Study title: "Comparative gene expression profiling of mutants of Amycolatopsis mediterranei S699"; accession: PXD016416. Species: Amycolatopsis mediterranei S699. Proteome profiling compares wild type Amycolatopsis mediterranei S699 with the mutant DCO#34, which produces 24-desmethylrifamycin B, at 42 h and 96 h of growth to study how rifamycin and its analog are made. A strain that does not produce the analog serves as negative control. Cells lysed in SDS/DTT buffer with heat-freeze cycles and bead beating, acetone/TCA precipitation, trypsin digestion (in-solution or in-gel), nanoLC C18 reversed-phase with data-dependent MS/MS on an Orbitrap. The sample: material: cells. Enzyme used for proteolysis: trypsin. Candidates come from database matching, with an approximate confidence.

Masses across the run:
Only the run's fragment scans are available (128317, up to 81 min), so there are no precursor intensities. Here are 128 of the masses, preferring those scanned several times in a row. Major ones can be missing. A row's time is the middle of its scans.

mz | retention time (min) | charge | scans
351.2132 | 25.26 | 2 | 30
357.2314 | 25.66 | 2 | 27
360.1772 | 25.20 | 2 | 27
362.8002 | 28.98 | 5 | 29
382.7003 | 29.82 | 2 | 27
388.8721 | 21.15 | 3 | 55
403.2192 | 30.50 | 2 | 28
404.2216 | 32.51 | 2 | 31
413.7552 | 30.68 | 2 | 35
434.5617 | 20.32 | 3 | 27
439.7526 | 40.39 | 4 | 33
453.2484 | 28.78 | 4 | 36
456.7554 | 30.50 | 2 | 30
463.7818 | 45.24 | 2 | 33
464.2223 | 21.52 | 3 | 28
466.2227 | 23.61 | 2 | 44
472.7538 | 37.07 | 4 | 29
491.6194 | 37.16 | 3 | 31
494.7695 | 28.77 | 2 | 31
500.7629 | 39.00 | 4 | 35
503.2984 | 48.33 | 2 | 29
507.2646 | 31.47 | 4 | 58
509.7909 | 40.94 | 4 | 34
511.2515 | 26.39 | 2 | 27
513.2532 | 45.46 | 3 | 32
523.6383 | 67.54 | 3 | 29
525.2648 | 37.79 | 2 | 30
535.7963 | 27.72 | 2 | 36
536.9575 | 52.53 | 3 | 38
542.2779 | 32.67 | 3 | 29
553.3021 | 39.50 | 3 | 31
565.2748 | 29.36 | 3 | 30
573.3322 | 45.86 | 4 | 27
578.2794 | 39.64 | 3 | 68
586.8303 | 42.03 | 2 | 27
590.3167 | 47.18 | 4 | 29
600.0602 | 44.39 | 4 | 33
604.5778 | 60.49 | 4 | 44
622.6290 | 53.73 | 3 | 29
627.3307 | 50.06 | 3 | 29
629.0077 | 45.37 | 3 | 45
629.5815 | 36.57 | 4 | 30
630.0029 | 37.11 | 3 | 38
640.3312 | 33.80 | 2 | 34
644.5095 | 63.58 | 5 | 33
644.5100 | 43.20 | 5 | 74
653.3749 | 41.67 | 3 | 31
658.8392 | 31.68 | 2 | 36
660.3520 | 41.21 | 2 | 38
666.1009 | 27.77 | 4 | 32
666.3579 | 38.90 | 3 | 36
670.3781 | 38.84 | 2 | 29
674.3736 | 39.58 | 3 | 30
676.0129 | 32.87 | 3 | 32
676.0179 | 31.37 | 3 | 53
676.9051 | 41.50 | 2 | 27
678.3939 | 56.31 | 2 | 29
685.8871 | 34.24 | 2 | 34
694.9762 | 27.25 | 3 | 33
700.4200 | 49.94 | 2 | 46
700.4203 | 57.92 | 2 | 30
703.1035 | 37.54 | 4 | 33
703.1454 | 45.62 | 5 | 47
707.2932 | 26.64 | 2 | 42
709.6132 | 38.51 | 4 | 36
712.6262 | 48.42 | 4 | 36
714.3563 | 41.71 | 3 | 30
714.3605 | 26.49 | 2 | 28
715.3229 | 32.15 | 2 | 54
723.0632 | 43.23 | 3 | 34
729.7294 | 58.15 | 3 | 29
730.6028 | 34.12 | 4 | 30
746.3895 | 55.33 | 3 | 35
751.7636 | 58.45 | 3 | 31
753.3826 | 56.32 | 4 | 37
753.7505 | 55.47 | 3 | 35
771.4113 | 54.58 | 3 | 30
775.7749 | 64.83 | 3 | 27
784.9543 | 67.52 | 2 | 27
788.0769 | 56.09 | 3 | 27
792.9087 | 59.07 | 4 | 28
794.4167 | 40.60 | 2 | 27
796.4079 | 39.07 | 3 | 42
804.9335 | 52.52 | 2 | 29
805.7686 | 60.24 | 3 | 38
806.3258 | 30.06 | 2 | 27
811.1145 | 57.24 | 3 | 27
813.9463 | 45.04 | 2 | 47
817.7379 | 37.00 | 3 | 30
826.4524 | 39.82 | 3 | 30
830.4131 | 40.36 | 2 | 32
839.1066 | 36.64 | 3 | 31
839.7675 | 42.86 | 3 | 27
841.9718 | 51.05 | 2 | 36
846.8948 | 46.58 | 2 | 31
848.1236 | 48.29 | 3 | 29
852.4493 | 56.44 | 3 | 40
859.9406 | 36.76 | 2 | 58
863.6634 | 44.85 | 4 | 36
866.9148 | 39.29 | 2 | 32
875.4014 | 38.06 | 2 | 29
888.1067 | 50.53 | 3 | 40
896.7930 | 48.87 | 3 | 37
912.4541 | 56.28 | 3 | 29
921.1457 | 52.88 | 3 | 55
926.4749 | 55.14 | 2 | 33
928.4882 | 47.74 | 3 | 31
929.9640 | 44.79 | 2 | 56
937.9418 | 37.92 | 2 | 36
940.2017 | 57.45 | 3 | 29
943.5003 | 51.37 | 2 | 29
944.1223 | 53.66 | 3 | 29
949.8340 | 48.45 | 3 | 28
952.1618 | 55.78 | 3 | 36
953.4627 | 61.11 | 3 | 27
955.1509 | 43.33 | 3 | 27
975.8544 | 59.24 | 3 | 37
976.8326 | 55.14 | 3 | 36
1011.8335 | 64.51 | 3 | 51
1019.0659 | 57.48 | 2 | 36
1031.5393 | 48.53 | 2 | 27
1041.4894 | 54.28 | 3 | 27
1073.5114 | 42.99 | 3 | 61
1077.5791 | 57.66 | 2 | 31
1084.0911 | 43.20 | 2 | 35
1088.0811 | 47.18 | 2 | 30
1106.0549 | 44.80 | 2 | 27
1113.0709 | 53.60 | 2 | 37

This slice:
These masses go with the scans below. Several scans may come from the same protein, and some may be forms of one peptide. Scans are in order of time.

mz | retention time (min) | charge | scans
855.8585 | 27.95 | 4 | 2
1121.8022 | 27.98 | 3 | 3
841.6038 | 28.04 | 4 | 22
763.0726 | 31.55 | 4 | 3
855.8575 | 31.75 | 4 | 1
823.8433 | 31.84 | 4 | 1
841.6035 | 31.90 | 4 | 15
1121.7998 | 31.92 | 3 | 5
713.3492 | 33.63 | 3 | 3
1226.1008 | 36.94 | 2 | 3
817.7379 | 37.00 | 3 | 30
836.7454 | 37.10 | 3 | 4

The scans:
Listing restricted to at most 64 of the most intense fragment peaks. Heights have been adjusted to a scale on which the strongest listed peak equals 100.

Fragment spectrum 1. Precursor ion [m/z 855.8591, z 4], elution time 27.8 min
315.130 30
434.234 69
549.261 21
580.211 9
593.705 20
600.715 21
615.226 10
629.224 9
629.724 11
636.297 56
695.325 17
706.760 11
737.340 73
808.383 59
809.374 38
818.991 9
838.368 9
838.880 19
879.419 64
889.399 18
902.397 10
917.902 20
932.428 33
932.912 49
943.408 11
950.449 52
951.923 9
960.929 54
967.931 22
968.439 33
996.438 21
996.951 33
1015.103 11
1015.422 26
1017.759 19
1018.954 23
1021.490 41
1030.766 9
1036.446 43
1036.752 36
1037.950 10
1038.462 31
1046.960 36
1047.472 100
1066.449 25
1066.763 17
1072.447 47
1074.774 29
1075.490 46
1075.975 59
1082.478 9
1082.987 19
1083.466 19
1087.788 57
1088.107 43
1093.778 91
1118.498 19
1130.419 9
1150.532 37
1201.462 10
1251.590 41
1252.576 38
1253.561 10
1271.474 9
Ranked matches:
- AAGDGDDDHAGM[+15.9949]AAGTASTTGEH[+57.0215]TEAAAATSDSTAR (confidence 0.05)
- AAGDGDDDH[+57.0215]AGM[+15.9949]AAGTASTTGEHTEAAAATSDSTAR (confidence 0.05)
- AAGDGDDD[+57.0215]HAGM[+15.9949]AAGTASTTGEHTEAAAATSDSTAR (confidence 0.05)
- AAGDGD[+57.0215]DDHAGM[+15.9949]AAGTASTTGEHTEAAAATSDSTAR (confidence 0.05)
Positional isomers that this scan does not fully resolve.
From: YncI copper-binding domain-containing protein (RAM_00475, A0A9R0NQ68), if the peptide is right
Fragment matches, taking the likeliest candidate: y4 (434.234), y5 (549.261), y6 (636.297), y7 (737.340), y8 (808.383), y9 (879.419), y10 (950.449), y11 (1021.490), y12 (1150.532), y13 (1251.590), y19 2+ (960.929), y20 2+ (996.438), y21 2+ (1046.960), y22 2+ (1075.490), b4 (315.130), b13 2+ (600.715), b14 (1271.474), y10-H2O (932.428), y19-H2O 2+ (951.923), y21-H2O 2+ (1037.950), y21-NH3 2+ (1038.462)

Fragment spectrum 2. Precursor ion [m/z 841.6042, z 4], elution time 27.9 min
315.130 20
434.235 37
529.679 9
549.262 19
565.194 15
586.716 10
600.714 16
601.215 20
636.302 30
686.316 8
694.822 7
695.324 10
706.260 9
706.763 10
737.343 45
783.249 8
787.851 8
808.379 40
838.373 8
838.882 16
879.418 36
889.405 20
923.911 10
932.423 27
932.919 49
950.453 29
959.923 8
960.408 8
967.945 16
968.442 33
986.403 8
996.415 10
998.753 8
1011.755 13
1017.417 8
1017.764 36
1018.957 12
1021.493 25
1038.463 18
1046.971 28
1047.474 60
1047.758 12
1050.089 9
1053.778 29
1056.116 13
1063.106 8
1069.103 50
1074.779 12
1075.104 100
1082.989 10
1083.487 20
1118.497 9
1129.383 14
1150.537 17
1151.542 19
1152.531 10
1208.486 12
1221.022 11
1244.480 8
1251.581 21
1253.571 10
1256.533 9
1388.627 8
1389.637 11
Ranked matches:
- AAGDGDDDHAGM[+15.9949]AAGTASTTGEHTEAAAATSDSTAR (confidence 0.99)
From: YncI copper-binding domain-containing protein (RAM_00475, A0A9R0NQ68)
Fragment matches: y4 (434.235), y5 (549.262), y6 (636.302), y7 (737.343), y8 (808.379), y9 (879.418), y10 (950.453), y11 (1021.493), y12 (1150.537), y13 (1251.581), y14 (1388.627), y14 2+ (694.822), y16 2+ (787.851), y17 2+ (838.373), y19 2+ (932.423), y20 2+ (967.945), y22 2+ (1046.971), b4 (315.130), b12 (1129.383), b12 2+ (565.194), b13 2+ (600.714), y14-NH3 2+ (686.316), y19-NH3 2+ (923.911), y22-NH3 2+ (1038.463), b16-H2O 2+ (706.260), b13 2+ iso1 (601.215), y14 2+ iso1 (695.324), b16-H2O 2+ iso1 (706.763), y19 2+ iso1 (932.919), y20 2+ iso1 (968.442), y22 2+ iso1 (1047.474), y12 iso1 (1151.542), y14 iso1 (1389.637)

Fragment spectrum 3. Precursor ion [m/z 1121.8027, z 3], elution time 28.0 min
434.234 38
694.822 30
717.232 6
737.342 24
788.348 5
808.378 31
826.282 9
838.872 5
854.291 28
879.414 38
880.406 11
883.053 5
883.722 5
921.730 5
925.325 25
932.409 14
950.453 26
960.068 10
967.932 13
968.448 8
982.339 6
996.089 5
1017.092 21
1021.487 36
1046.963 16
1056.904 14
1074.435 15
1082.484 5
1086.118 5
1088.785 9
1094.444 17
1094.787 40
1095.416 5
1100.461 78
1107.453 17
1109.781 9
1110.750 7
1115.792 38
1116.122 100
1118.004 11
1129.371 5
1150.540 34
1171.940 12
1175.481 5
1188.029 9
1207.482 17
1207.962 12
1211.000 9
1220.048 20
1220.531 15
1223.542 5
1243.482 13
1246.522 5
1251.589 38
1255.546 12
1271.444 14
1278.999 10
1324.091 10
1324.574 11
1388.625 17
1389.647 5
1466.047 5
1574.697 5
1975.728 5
Same neutral mass as scan 2, in a different charge state and at about the same time. The peaks in common include scan 2's y11, y12, y13, y14, y14 2+, y19 2+, y20 2+ and y22 2+.
Ranked matches:
- AAGDGDDDHAGM[+15.9949]AAGTASTTGEHTEAAAATSDSTAR (confidence 0.99)
From: YncI copper-binding domain-containing protein (RAM_00475, A0A9R0NQ68)
Fragment matches: y4 (434.234), y7 (737.342), y8 (808.378), y9 (879.414), y10 (950.453), y11 (1021.487), y12 (1150.540), y13 (1251.589), y14 (1388.625), y14 2+ (694.822), y16 (1574.697), y19 2+ (932.409), y20 2+ (967.932), y22 2+ (1046.963), y23 2+ (1082.484), y24 2+ (1118.004), y26 2+ (1220.048), y27 2+ (1255.546), y28 2+ (1324.091), y34 3+ (1074.435), b8 (717.232), b9 (854.291), b10 (925.325), b11 (982.339), b12 (1129.371), b14 (1271.444), b22 (1975.728), b23 2+ (1056.904), b24 2+ (1107.453), b25 2+ (1171.940), b26 2+ (1207.482), y18-NH3 2+ (880.406), y26-CH4SO 2+ (1188.029), precursor-CH4SO 3+ (1100.461), precursor-H2O 3+ (1115.792), precursor-NH3 3+ (1116.122)

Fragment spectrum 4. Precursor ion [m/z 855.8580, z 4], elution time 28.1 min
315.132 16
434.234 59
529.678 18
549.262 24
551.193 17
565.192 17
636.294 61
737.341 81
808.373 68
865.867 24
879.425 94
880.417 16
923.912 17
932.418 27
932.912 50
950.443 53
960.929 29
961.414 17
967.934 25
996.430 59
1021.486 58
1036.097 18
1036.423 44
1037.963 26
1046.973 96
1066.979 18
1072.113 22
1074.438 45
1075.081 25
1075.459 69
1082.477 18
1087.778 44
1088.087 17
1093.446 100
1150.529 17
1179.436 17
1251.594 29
Ranked matches:
- AAGDGDDDH[+57.0215]AGM[+15.9949]AAGTASTTGEHTEAAAATSDSTAR (confidence 0.10)
- [+57.0215]-AAGDGDDDHAGM[+15.9949]AAGTASTTGEHTEAAAATSDSTAR (confidence 0.05)
- AAGDGD[+57.0215]DDHAGM[+15.9949]AAGTASTTGEHTEAAAATSDSTAR (confidence 0.05)
- AAGDGDDD[+57.0215]HAGM[+15.9949]AAGTASTTGEHTEAAAATSDSTAR (confidence 0.05)
Positional isomers that this scan does not fully resolve.
From: YncI copper-binding domain-containing protein (RAM_00475, A0A9R0NQ68), if the peptide is right
Fragment matches, taking the likeliest candidate: y4 (434.234), y5 (549.262), y6 (636.294), y7 (737.341), y8 (808.373), y9 (879.425), y10 (950.443), y11 (1021.486), y12 (1150.529), y13 (1251.594), y19 2+ (932.418), y20 2+ (967.934), y22 2+ (1046.973), y23 2+ (1082.477), y32 3+ (1036.097), y33 3+ (1074.438), y34 3+ (1093.446), b4 (315.132), y19-NH3 2+ (923.912), y22-H2O 2+ (1037.963), y19 2+ iso1 (932.912), y32 3+ iso1 (1036.423)

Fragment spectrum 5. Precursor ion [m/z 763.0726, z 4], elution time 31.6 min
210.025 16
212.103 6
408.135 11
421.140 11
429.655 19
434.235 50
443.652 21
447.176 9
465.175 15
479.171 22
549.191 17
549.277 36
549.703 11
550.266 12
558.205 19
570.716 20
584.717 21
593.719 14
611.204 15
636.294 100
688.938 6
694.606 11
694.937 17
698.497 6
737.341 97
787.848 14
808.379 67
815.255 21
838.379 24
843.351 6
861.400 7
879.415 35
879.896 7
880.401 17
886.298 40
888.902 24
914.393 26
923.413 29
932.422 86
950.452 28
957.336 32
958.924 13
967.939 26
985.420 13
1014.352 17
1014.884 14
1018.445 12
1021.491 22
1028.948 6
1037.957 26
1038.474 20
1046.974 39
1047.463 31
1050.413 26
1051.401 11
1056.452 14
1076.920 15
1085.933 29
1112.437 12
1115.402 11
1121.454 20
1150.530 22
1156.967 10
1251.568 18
Relative to scan 3, the neutral mass is about 314.12 Da lighter. Recurring here: that scan's y9, y10, y11, y12, y13, y19 2+, y20 2+ and y22 2+. Moved by the same mass, divided by the ion's charge: scan 3's b10 to 611.204 (b6 here), b12 to 815.255 (b8 here), b14 to 957.336 (b10 here), b25 2+ to 1014.884 (b21 2+ here), b26 2+ to 1050.413 (b22 2+ here).
Ranked matches:
- GDDDHAGM[+15.9949]AAGTASTTGEHTEAAAATSDSTAR (confidence 0.99)
From: YncI copper-binding domain-containing protein (RAM_00475, A0A9R0NQ68)
Fragment matches: y4 (434.235), y6 (636.294), y7 (737.341), y8 (808.379), y9 (879.415), y10 (950.452), y11 (1021.491), y12 (1150.530), y13 (1251.568), y16 2+ (787.848), y17 2+ (838.379), y18 2+ (888.902), y19 2+ (932.422), y20 2+ (967.939), y22 2+ (1046.974), b6 (611.204), b8 (815.255), b8 2+ (408.135), b9 (886.298), b9 2+ (443.652), b10 (957.336), b10 2+ (479.171), b11 (1014.352), b12 (1115.402), b12 2+ (558.205), b13 2+ (593.719), b21 2+ (1014.884), b22 2+ (1050.413), b23 2+ (1085.933), b24 2+ (1121.454), b25 2+ (1156.967), y9-H2O (861.400), y18-H2O 2+ (879.896), y19-H2O 2+ (923.413), y20-H2O 2+ (958.924), y22-H2O 2+ (1037.957), b12-CH4SO (1051.401), b13-H2O 2+ (584.717), b23-H2O 2+ (1076.920), b24-H2O 2+ (1112.437)

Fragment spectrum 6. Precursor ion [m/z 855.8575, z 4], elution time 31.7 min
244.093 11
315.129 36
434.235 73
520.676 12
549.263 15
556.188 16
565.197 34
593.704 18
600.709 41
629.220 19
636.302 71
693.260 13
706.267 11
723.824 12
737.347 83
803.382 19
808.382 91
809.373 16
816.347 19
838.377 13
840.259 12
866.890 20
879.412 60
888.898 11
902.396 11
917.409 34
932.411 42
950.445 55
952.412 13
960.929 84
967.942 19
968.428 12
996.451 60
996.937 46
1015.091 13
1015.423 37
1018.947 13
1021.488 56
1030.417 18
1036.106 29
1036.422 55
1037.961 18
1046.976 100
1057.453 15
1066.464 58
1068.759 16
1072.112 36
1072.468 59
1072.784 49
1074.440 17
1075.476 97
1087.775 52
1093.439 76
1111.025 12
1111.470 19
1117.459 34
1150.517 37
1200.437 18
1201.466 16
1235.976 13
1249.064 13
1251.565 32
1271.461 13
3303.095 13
Ranked matches:
- AAGDGDDDHAGM[+15.9949]AAGTASTTGEH[+57.0215]TEAAAATSDSTAR (confidence 0.40)
- AAGDGDDDHAGM[+15.9949]AAGTASTTGE[+57.0215]HTEAAAATSDSTAR (confidence 0.25)
Positional isomers that this scan does not fully resolve.
From: YncI copper-binding domain-containing protein (RAM_00475, A0A9R0NQ68), if the peptide is right
Fragment matches, taking the likeliest candidate: y4 (434.235), y5 (549.263), y6 (636.302), y7 (737.347), y8 (808.382), y9 (879.412), y10 (950.445), y11 (1021.488), y12 (1150.517), y13 (1251.565), y17 2+ (866.890), y18 2+ (917.409), y19 2+ (960.929), y20 2+ (996.451), y21 2+ (1046.976), y22 2+ (1075.476), y32 3+ (1036.106), y33 3+ (1074.440), y34 3+ (1093.439), b4 (315.129), b12 2+ (565.197), b13 (1200.437), b13 2+ (600.709), b14 (1271.461), b26 2+ (1235.976), y19-NH3 2+ (952.412), y21-H2O 2+ (1037.961), y22-H2O 2+ (1066.464), b12-H2O 2+ (556.188), b16-H2O 2+ (706.267), int(AGD) (244.093)

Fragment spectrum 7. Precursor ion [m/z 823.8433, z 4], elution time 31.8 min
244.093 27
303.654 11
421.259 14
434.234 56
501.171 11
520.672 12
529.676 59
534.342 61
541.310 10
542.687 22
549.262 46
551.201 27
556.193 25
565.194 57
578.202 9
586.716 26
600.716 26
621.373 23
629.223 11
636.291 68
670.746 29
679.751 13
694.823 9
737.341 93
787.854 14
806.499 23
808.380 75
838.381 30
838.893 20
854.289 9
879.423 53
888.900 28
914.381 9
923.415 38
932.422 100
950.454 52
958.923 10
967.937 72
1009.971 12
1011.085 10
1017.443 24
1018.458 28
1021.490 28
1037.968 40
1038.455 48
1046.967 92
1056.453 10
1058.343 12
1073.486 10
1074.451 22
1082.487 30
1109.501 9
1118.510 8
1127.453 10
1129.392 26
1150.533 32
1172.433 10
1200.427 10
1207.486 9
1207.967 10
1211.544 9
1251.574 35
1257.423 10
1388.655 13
Against scan 3, the neutral mass is about 71.04 Da lighter. Shared peaks include that scan's y13, y14, y14 2+, y19 2+, y20 2+, y22 2+, y23 2+ and y34 3+. Moved by the same mass: scan 3's b10 to 854.289 (b9 here), b12 to 1058.343 (b11 here), b14 to 1200.427 (b13 here).
Ranked matches:
- AGDGDDDHAGM[+15.9949]AAGTASTTGEHTEAAAATSDSTAR (confidence 0.99)
From: YncI copper-binding domain-containing protein (RAM_00475, A0A9R0NQ68)
Fragment matches: y4 (434.234), y5 (549.262), y6 (636.291), y7 (737.341), y8 (808.380), y9 (879.423), y10 (950.454), y11 (1021.490), y12 (1150.533), y13 (1251.574), y14 (1388.655), y14 2+ (694.823), y16 2+ (787.854), y17 2+ (838.381), y18 2+ (888.900), y19 2+ (932.422), y20 2+ (967.937), y21 2+ (1018.458), y22 2+ (1046.967), y23 2+ (1082.487), y34 3+ (1074.451), b3 (244.093), b9 (854.289), b11 (1058.343), b11 2+ (529.676), b12 (1129.392), b12 2+ (565.194), b13 (1200.427), b13 2+ (600.716), b14 (1257.423), b14 2+ (629.223), b15 2+ (679.751), b26 2+ (1207.486), y19-H2O 2+ (923.415), y20-H2O 2+ (958.923), y22-H2O 2+ (1037.968), y22-NH3 2+ (1038.455), y23-H2O 2+ (1073.486), y24-NH3 2+ (1109.501), y26-NH3 2+ (1211.544), b11-H2O 2+ (520.672), b12-H2O 2+ (556.193), b15-H2O 2+ (670.746), b24-H2O 2+ (1127.453), a13 (1172.433)

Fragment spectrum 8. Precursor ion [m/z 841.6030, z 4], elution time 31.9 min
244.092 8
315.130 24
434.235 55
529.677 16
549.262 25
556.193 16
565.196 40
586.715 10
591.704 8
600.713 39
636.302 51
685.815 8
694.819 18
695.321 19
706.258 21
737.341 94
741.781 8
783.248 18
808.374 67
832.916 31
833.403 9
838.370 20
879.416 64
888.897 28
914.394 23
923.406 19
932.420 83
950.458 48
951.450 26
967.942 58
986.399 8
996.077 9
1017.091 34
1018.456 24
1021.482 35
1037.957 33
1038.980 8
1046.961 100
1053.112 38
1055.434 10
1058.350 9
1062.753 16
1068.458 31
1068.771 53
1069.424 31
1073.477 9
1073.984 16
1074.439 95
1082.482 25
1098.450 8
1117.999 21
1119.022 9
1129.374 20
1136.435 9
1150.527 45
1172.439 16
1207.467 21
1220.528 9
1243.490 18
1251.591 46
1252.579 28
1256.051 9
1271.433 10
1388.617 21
Same neutral mass as scan 3, in a different charge state, but 4 min later. Recurring here: that scan's y14, y14 2+, y19 2+, y20 2+, y22 2+, y23 2+, y24 2+ and y34 3+.
Ranked matches:
- AAGDGDDDHAGM[+15.9949]AAGTASTTGEHTEAAAATSDSTAR (confidence 0.99)
From: YncI copper-binding domain-containing protein (RAM_00475, A0A9R0NQ68)
Fragment matches: y4 (434.235), y5 (549.262), y6 (636.302), y7 (737.341), y8 (808.374), y9 (879.416), y10 (950.458), y11 (1021.482), y12 (1150.527), y13 (1251.591), y14 (1388.617), y14 2+ (694.819), y17 2+ (838.370), y18 2+ (888.897), y19 2+ (932.420), y20 2+ (967.942), y21 2+ (1018.456), y22 2+ (1046.961), y23 2+ (1082.482), y24 2+ (1117.999), y32 3+ (1017.091), y33 3+ (1055.434), y34 3+ (1074.439), b4 (315.130), b12 (1129.374), b12 2+ (565.196), b13 2+ (600.713), b26 2+ (1207.467), y14-H2O 2+ (685.815), y19-H2O 2+ (923.406), y22-H2O 2+ (1037.957), y23-H2O 2+ (1073.477), y23-NH3 2+ (1073.984), b12-H2O 2+ (556.193), b13-H2O 2+ (591.704), b16-H2O 2+ (706.258), b17-H2O 2+ (741.781), b24-H2O 2+ (1098.450), int(AGD) (244.092), y14 2+ iso1 (695.321)

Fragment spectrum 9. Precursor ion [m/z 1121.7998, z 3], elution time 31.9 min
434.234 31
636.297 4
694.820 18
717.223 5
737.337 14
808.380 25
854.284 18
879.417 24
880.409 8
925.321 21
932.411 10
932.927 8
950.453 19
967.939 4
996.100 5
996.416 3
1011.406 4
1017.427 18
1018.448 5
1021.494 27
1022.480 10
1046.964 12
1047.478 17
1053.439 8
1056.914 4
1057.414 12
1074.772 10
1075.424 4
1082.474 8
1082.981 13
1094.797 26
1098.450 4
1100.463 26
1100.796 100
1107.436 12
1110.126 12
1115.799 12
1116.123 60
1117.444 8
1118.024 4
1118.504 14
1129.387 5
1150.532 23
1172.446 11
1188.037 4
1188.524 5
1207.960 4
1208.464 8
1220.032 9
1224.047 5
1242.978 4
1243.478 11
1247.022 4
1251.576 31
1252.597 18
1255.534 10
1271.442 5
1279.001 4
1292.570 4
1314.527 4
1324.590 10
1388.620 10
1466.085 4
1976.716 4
Same neutral mass as scan 8, in a different charge state and at about the same time. Recurring here: scan 8's y14, y14 2+, y19 2+, y20 2+, y21 2+, y22 2+, y23 2+ and y24 2+.
Ranked matches:
- AAGDGDDDHAGM[+15.9949]AAGTASTTGEHTEAAAATSDSTAR (confidence 0.99)
From: YncI copper-binding domain-containing protein (RAM_00475, A0A9R0NQ68)
Fragment matches: y4 (434.234), y6 (636.297), y7 (737.337), y8 (808.380), y9 (879.417), y10 (950.453), y11 (1021.494), y12 (1150.532), y13 (1251.576), y14 (1388.620), y14 2+ (694.820), y19 2+ (932.411), y20 2+ (967.939), y21 2+ (1018.448), y22 2+ (1046.964), y23 2+ (1082.474), y24 2+ (1118.024), y26 2+ (1220.032), y27 2+ (1255.534), b8 (717.223), b9 (854.284), b10 (925.321), b12 (1129.387), b14 (1271.442), b23 2+ (1056.914), b24 2+ (1107.436), b27 2+ (1242.978), y26-CH4SO 2+ (1188.037), y27-NH3 2+ (1247.022), b24-H2O 2+ (1098.450), precursor-CH4SO 3+ (1100.463), precursor-H2O 3+ (1115.799), precursor-NH3 3+ (1116.123), y23 2+ iso1 (1082.981), b27 2+ iso1 (1243.478)

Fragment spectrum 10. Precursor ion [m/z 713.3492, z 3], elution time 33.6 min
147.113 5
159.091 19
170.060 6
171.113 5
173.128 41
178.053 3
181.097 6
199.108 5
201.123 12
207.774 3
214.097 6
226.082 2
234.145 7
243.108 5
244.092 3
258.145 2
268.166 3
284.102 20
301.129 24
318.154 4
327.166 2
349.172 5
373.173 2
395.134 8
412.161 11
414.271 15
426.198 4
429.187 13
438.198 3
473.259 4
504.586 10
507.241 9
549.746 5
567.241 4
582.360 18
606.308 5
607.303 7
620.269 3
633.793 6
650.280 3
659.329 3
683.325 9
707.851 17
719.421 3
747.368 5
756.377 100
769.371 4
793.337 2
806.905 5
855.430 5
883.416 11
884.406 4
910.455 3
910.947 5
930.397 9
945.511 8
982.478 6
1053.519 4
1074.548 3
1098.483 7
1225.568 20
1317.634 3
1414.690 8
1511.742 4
Ranked matches:
- WNQPTPPGGEEPEHPAPAVK (confidence 0.99)
From: YncI copper-binding domain-containing protein (RAM_00475, A0A9R0NQ68)
Fragment matches: y1 (147.113), y4 (414.271), y6 (582.360), y7 (719.421), y9 (945.511), y9 2+ (473.259), y10 (1074.548), y13 (1317.634), y13 2+ (659.329), y14 (1414.690), y14 2+ (707.851), y15 (1511.742), y15 2+ (756.377), y16 2+ (806.905), y17 2+ (855.430), b2 (301.129), b3 (429.187), y15-H2O 2+ (747.368), y18-H2O 2+ (910.455), y18-NH3 2+ (910.947), b2-NH3 (284.102), b3-NH3 (412.161), int(AV) (171.113), int(PT-H2O) (181.097), int(PT) (199.108), int(GGE-H2O) (226.082), int(NQ) (243.108), int(GGE) (244.092), int(PAV) (268.166), int(QPT) (327.166), int(PPGGE) (438.198), int(PPGGEE) (567.241), Imm-W (159.091)

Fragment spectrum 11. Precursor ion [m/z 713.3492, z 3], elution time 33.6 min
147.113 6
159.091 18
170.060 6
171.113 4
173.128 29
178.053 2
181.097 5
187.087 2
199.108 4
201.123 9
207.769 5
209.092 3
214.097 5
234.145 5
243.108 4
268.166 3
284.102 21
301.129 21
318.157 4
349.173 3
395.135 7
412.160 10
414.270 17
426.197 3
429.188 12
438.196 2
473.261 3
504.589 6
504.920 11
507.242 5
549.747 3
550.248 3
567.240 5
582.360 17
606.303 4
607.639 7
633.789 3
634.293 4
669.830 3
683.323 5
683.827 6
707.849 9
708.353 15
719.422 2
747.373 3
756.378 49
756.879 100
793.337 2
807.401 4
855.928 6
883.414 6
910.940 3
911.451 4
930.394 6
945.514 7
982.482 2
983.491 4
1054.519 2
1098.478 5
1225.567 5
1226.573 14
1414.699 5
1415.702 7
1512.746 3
Same precursor as scan 10 and at about the same time. Shared peaks include scan 10's y4, y6, y7, y9, y9 2+, y14, y14 2+ and y15 2+.
Ranked matches:
- WNQPTPPGGEEPEHPAPAVK (confidence 0.90)
From: YncI copper-binding domain-containing protein (RAM_00475, A0A9R0NQ68)
Fragment matches: y1 (147.113), y4 (414.270), y6 (582.360), y7 (719.422), y9 (945.514), y9 2+ (473.261), y14 (1414.699), y14 2+ (707.849), y15 2+ (756.378), b2 (301.129), b3 (429.188), y15-H2O 2+ (747.373), y18-NH3 2+ (910.940), b2-NH3 (284.102), b3-NH3 (412.160), int(PAV) (268.166), int(PPGGE) (438.196), int(PPGGEE) (567.240), Imm-W (159.091), y14 2+ iso1 (708.353), y14 iso1 (1415.702)

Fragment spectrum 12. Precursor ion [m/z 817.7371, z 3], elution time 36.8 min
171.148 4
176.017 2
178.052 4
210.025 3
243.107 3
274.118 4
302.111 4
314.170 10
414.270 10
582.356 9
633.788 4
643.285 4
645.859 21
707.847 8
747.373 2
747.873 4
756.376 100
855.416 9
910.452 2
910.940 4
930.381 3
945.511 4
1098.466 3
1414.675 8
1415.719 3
Against scan 10, the neutral mass is about 313.16 Da heavier. Shared peaks include that scan's y4, y6, y9, y14, y14 2+, y15 2+ and y17 2+.
Ranked matches:
- VVDWNQPTPPGGEEPEHPAPAVK (confidence 0.90)
From: YncI copper-binding domain-containing protein (RAM_00475, A0A9R0NQ68)
Fragment matches: y4 (414.270), y6 (582.356), y9 (945.511), y14 (1414.675), y14 2+ (707.847), y15 2+ (756.376), y17 2+ (855.416), b3 (314.170), y15-H2O 2+ (747.373), y15-NH3 2+ (747.873), y18-H2O 2+ (910.452), y18-NH3 2+ (910.940), a2 (171.148), int(NQ) (243.107), int(DW-CO) (274.118), int(DW) (302.111)

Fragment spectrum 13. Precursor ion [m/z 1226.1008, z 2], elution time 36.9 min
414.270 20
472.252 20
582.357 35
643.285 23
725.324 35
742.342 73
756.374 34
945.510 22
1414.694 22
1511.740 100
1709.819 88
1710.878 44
The same neutral mass as scan 12, in a different charge state and at about the same time. Recurring here: that scan's y4, y6, y9, y14 and y15 2+.
Ranked matches:
- VVDWNQPTPPGGEEPEHPAPAVK (confidence 0.90)
From: YncI copper-binding domain-containing protein (RAM_00475, A0A9R0NQ68)
Fragment matches: y4 (414.270), y6 (582.357), y9 (945.510), y14 (1414.694), y15 (1511.740), y15 2+ (756.374), y17 (1709.819), b6 (742.342), b6-NH3 (725.324)

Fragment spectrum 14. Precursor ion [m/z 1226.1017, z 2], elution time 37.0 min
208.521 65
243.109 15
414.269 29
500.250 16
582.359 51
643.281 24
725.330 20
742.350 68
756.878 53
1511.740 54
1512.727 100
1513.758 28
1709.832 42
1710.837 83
Same precursor as scan 13 and at about the same time. Shared peaks include scan 13's b6, y4, y6, y15 and y17.
Ranked matches:
- VVDWNQPTPPGGEEPEHPAPAVK (confidence 0.60)
From: YncI copper-binding domain-containing protein (RAM_00475, A0A9R0NQ68), if the peptide is right
Fragment matches: y4 (414.269), y6 (582.359), y15 (1511.740), y17 (1709.832), b4 (500.250), b6 (742.350), b6-NH3 (725.330), int(NQ) (243.109), y17 iso1 (1710.837)

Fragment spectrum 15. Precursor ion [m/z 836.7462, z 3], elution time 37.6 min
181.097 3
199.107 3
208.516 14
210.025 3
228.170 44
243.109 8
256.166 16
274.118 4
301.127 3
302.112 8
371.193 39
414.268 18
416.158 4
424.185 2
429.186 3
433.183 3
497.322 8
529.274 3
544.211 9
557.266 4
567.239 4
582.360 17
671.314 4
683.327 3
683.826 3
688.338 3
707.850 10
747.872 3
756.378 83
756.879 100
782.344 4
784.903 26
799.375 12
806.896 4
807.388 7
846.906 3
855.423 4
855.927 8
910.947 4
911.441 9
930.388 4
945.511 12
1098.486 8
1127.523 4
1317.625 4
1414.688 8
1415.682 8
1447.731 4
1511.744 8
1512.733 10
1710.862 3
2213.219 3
Relative to scan 12, this peptide measures about 57.03 Da heavier. Recurring here: that scan's y4, y6, y9, y14, y14 2+, y15 2+ and y17 2+. Shifted by that mass: that scan's b3 to 371.193.
Ranked matches:
- [+57.0215]-VVDWNQPTPPGGEEPEHPAPAVK (confidence 0.70)
From: YncI copper-binding domain-containing protein (RAM_00475, A0A9R0NQ68), if the peptide is right
Fragment matches: y4 (414.268), y6 (582.360), y9 (945.511), y13 (1317.625), y14 (1414.688), y14 2+ (707.850), y15 (1511.744), y15 2+ (756.378), y16 2+ (806.896), y17 2+ (855.423), b2 (256.166), b3 (371.193), b4 (557.266), b5 (671.314), b6 (799.375), y10-NH3 2+ (529.274), y15-NH3 2+ (747.872), y17-NH3 2+ (846.906), y18-NH3 2+ (910.947), b6-NH3 (782.344), a2 (228.170), int(PT-H2O) (181.097), int(PT) (199.107), int(NQ) (243.109), int(DW-CO) (274.118), int(WN) (301.127), int(DW) (302.112), int(DWN) (416.158), int(WNQ) (429.186), int(DWNQ) (544.211), int(PPGGEE) (567.239), y15 2+ iso1 (756.879), y18-NH3 2+ iso1 (911.441), y14 iso1 (1415.682)

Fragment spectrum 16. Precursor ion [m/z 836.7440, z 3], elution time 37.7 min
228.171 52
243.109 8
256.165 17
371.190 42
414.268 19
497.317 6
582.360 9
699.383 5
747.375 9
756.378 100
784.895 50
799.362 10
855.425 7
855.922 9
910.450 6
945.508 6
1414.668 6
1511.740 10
Ranked matches:
- [+57.0215]-VVDWNQPTPPGGEEPEHPAPAVK (confidence 0.40)
From: YncI copper-binding domain-containing protein (RAM_00475, A0A9R0NQ68), if the peptide is right
Fragment matches: y4 (414.268), y6 (582.360), y9 (945.508), y14 (1414.668), y15 (1511.740), y15 2+ (756.378), y17 2+ (855.425), b2 (256.165), b3 (371.190), b6 (799.362), y15-H2O 2+ (747.375), y18-H2O 2+ (910.450), a2 (228.171), int(NQ) (243.109), y17 2+ iso1 (855.922)

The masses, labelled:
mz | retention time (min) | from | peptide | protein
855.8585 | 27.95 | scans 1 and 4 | AAGDGDDDH[+57.0215]AGM[+15.9949]AAGTASTTGEHTEAAAATSDSTAR (only a guess) | YncI copper-binding domain-containing protein (A0A9R0NQ68), if the peptide is right
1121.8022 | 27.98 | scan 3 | AAGDGDDDHAGM[+15.9949]AAGTASTTGEHTEAAAATSDSTAR | YncI copper-binding domain-containing protein (A0A9R0NQ68)
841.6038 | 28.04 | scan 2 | AAGDGDDDHAGM[+15.9949]AAGTASTTGEHTEAAAATSDSTAR | YncI copper-binding domain-containing protein (A0A9R0NQ68)
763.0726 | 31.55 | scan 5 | GDDDHAGM[+15.9949]AAGTASTTGEHTEAAAATSDSTAR | YncI copper-binding domain-containing protein (A0A9R0NQ68)
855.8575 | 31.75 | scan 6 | AAGDGDDDHAGM[+15.9949]AAGTASTTGEH[+57.0215]TEAAAATSDSTAR (only a guess) | YncI copper-binding domain-containing protein (A0A9R0NQ68), if the peptide is right
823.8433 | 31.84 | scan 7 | AGDGDDDHAGM[+15.9949]AAGTASTTGEHTEAAAATSDSTAR | YncI copper-binding domain-containing protein (A0A9R0NQ68)
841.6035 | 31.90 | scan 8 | AAGDGDDDHAGM[+15.9949]AAGTASTTGEHTEAAAATSDSTAR | YncI copper-binding domain-containing protein (A0A9R0NQ68)
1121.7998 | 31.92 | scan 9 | AAGDGDDDHAGM[+15.9949]AAGTASTTGEHTEAAAATSDSTAR | YncI copper-binding domain-containing protein (A0A9R0NQ68)
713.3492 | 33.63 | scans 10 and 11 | WNQPTPPGGEEPEHPAPAVK | YncI copper-binding domain-containing protein (A0A9R0NQ68)
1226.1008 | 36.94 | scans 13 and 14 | VVDWNQPTPPGGEEPEHPAPAVK | YncI copper-binding domain-containing protein (A0A9R0NQ68)
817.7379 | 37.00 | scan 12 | VVDWNQPTPPGGEEPEHPAPAVK | YncI copper-binding domain-containing protein (A0A9R0NQ68)
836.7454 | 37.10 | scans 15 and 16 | [+57.0215]-VVDWNQPTPPGGEEPEHPAPAVK (uncertain) | YncI copper-binding domain-containing protein (A0A9R0NQ68), if the peptide is right

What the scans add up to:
- Scans 2, 3, 5, 7, 8, 9, 10, 11, 12 and 13: 5 peptides of YncI copper-binding domain-containing protein (RAM_00475, A0A9R0NQ68). These scans cover residues 158-180 and 185-220 of its 255 residues. Scans 1, 4, 6, 14, 15 and 16 may belong here too.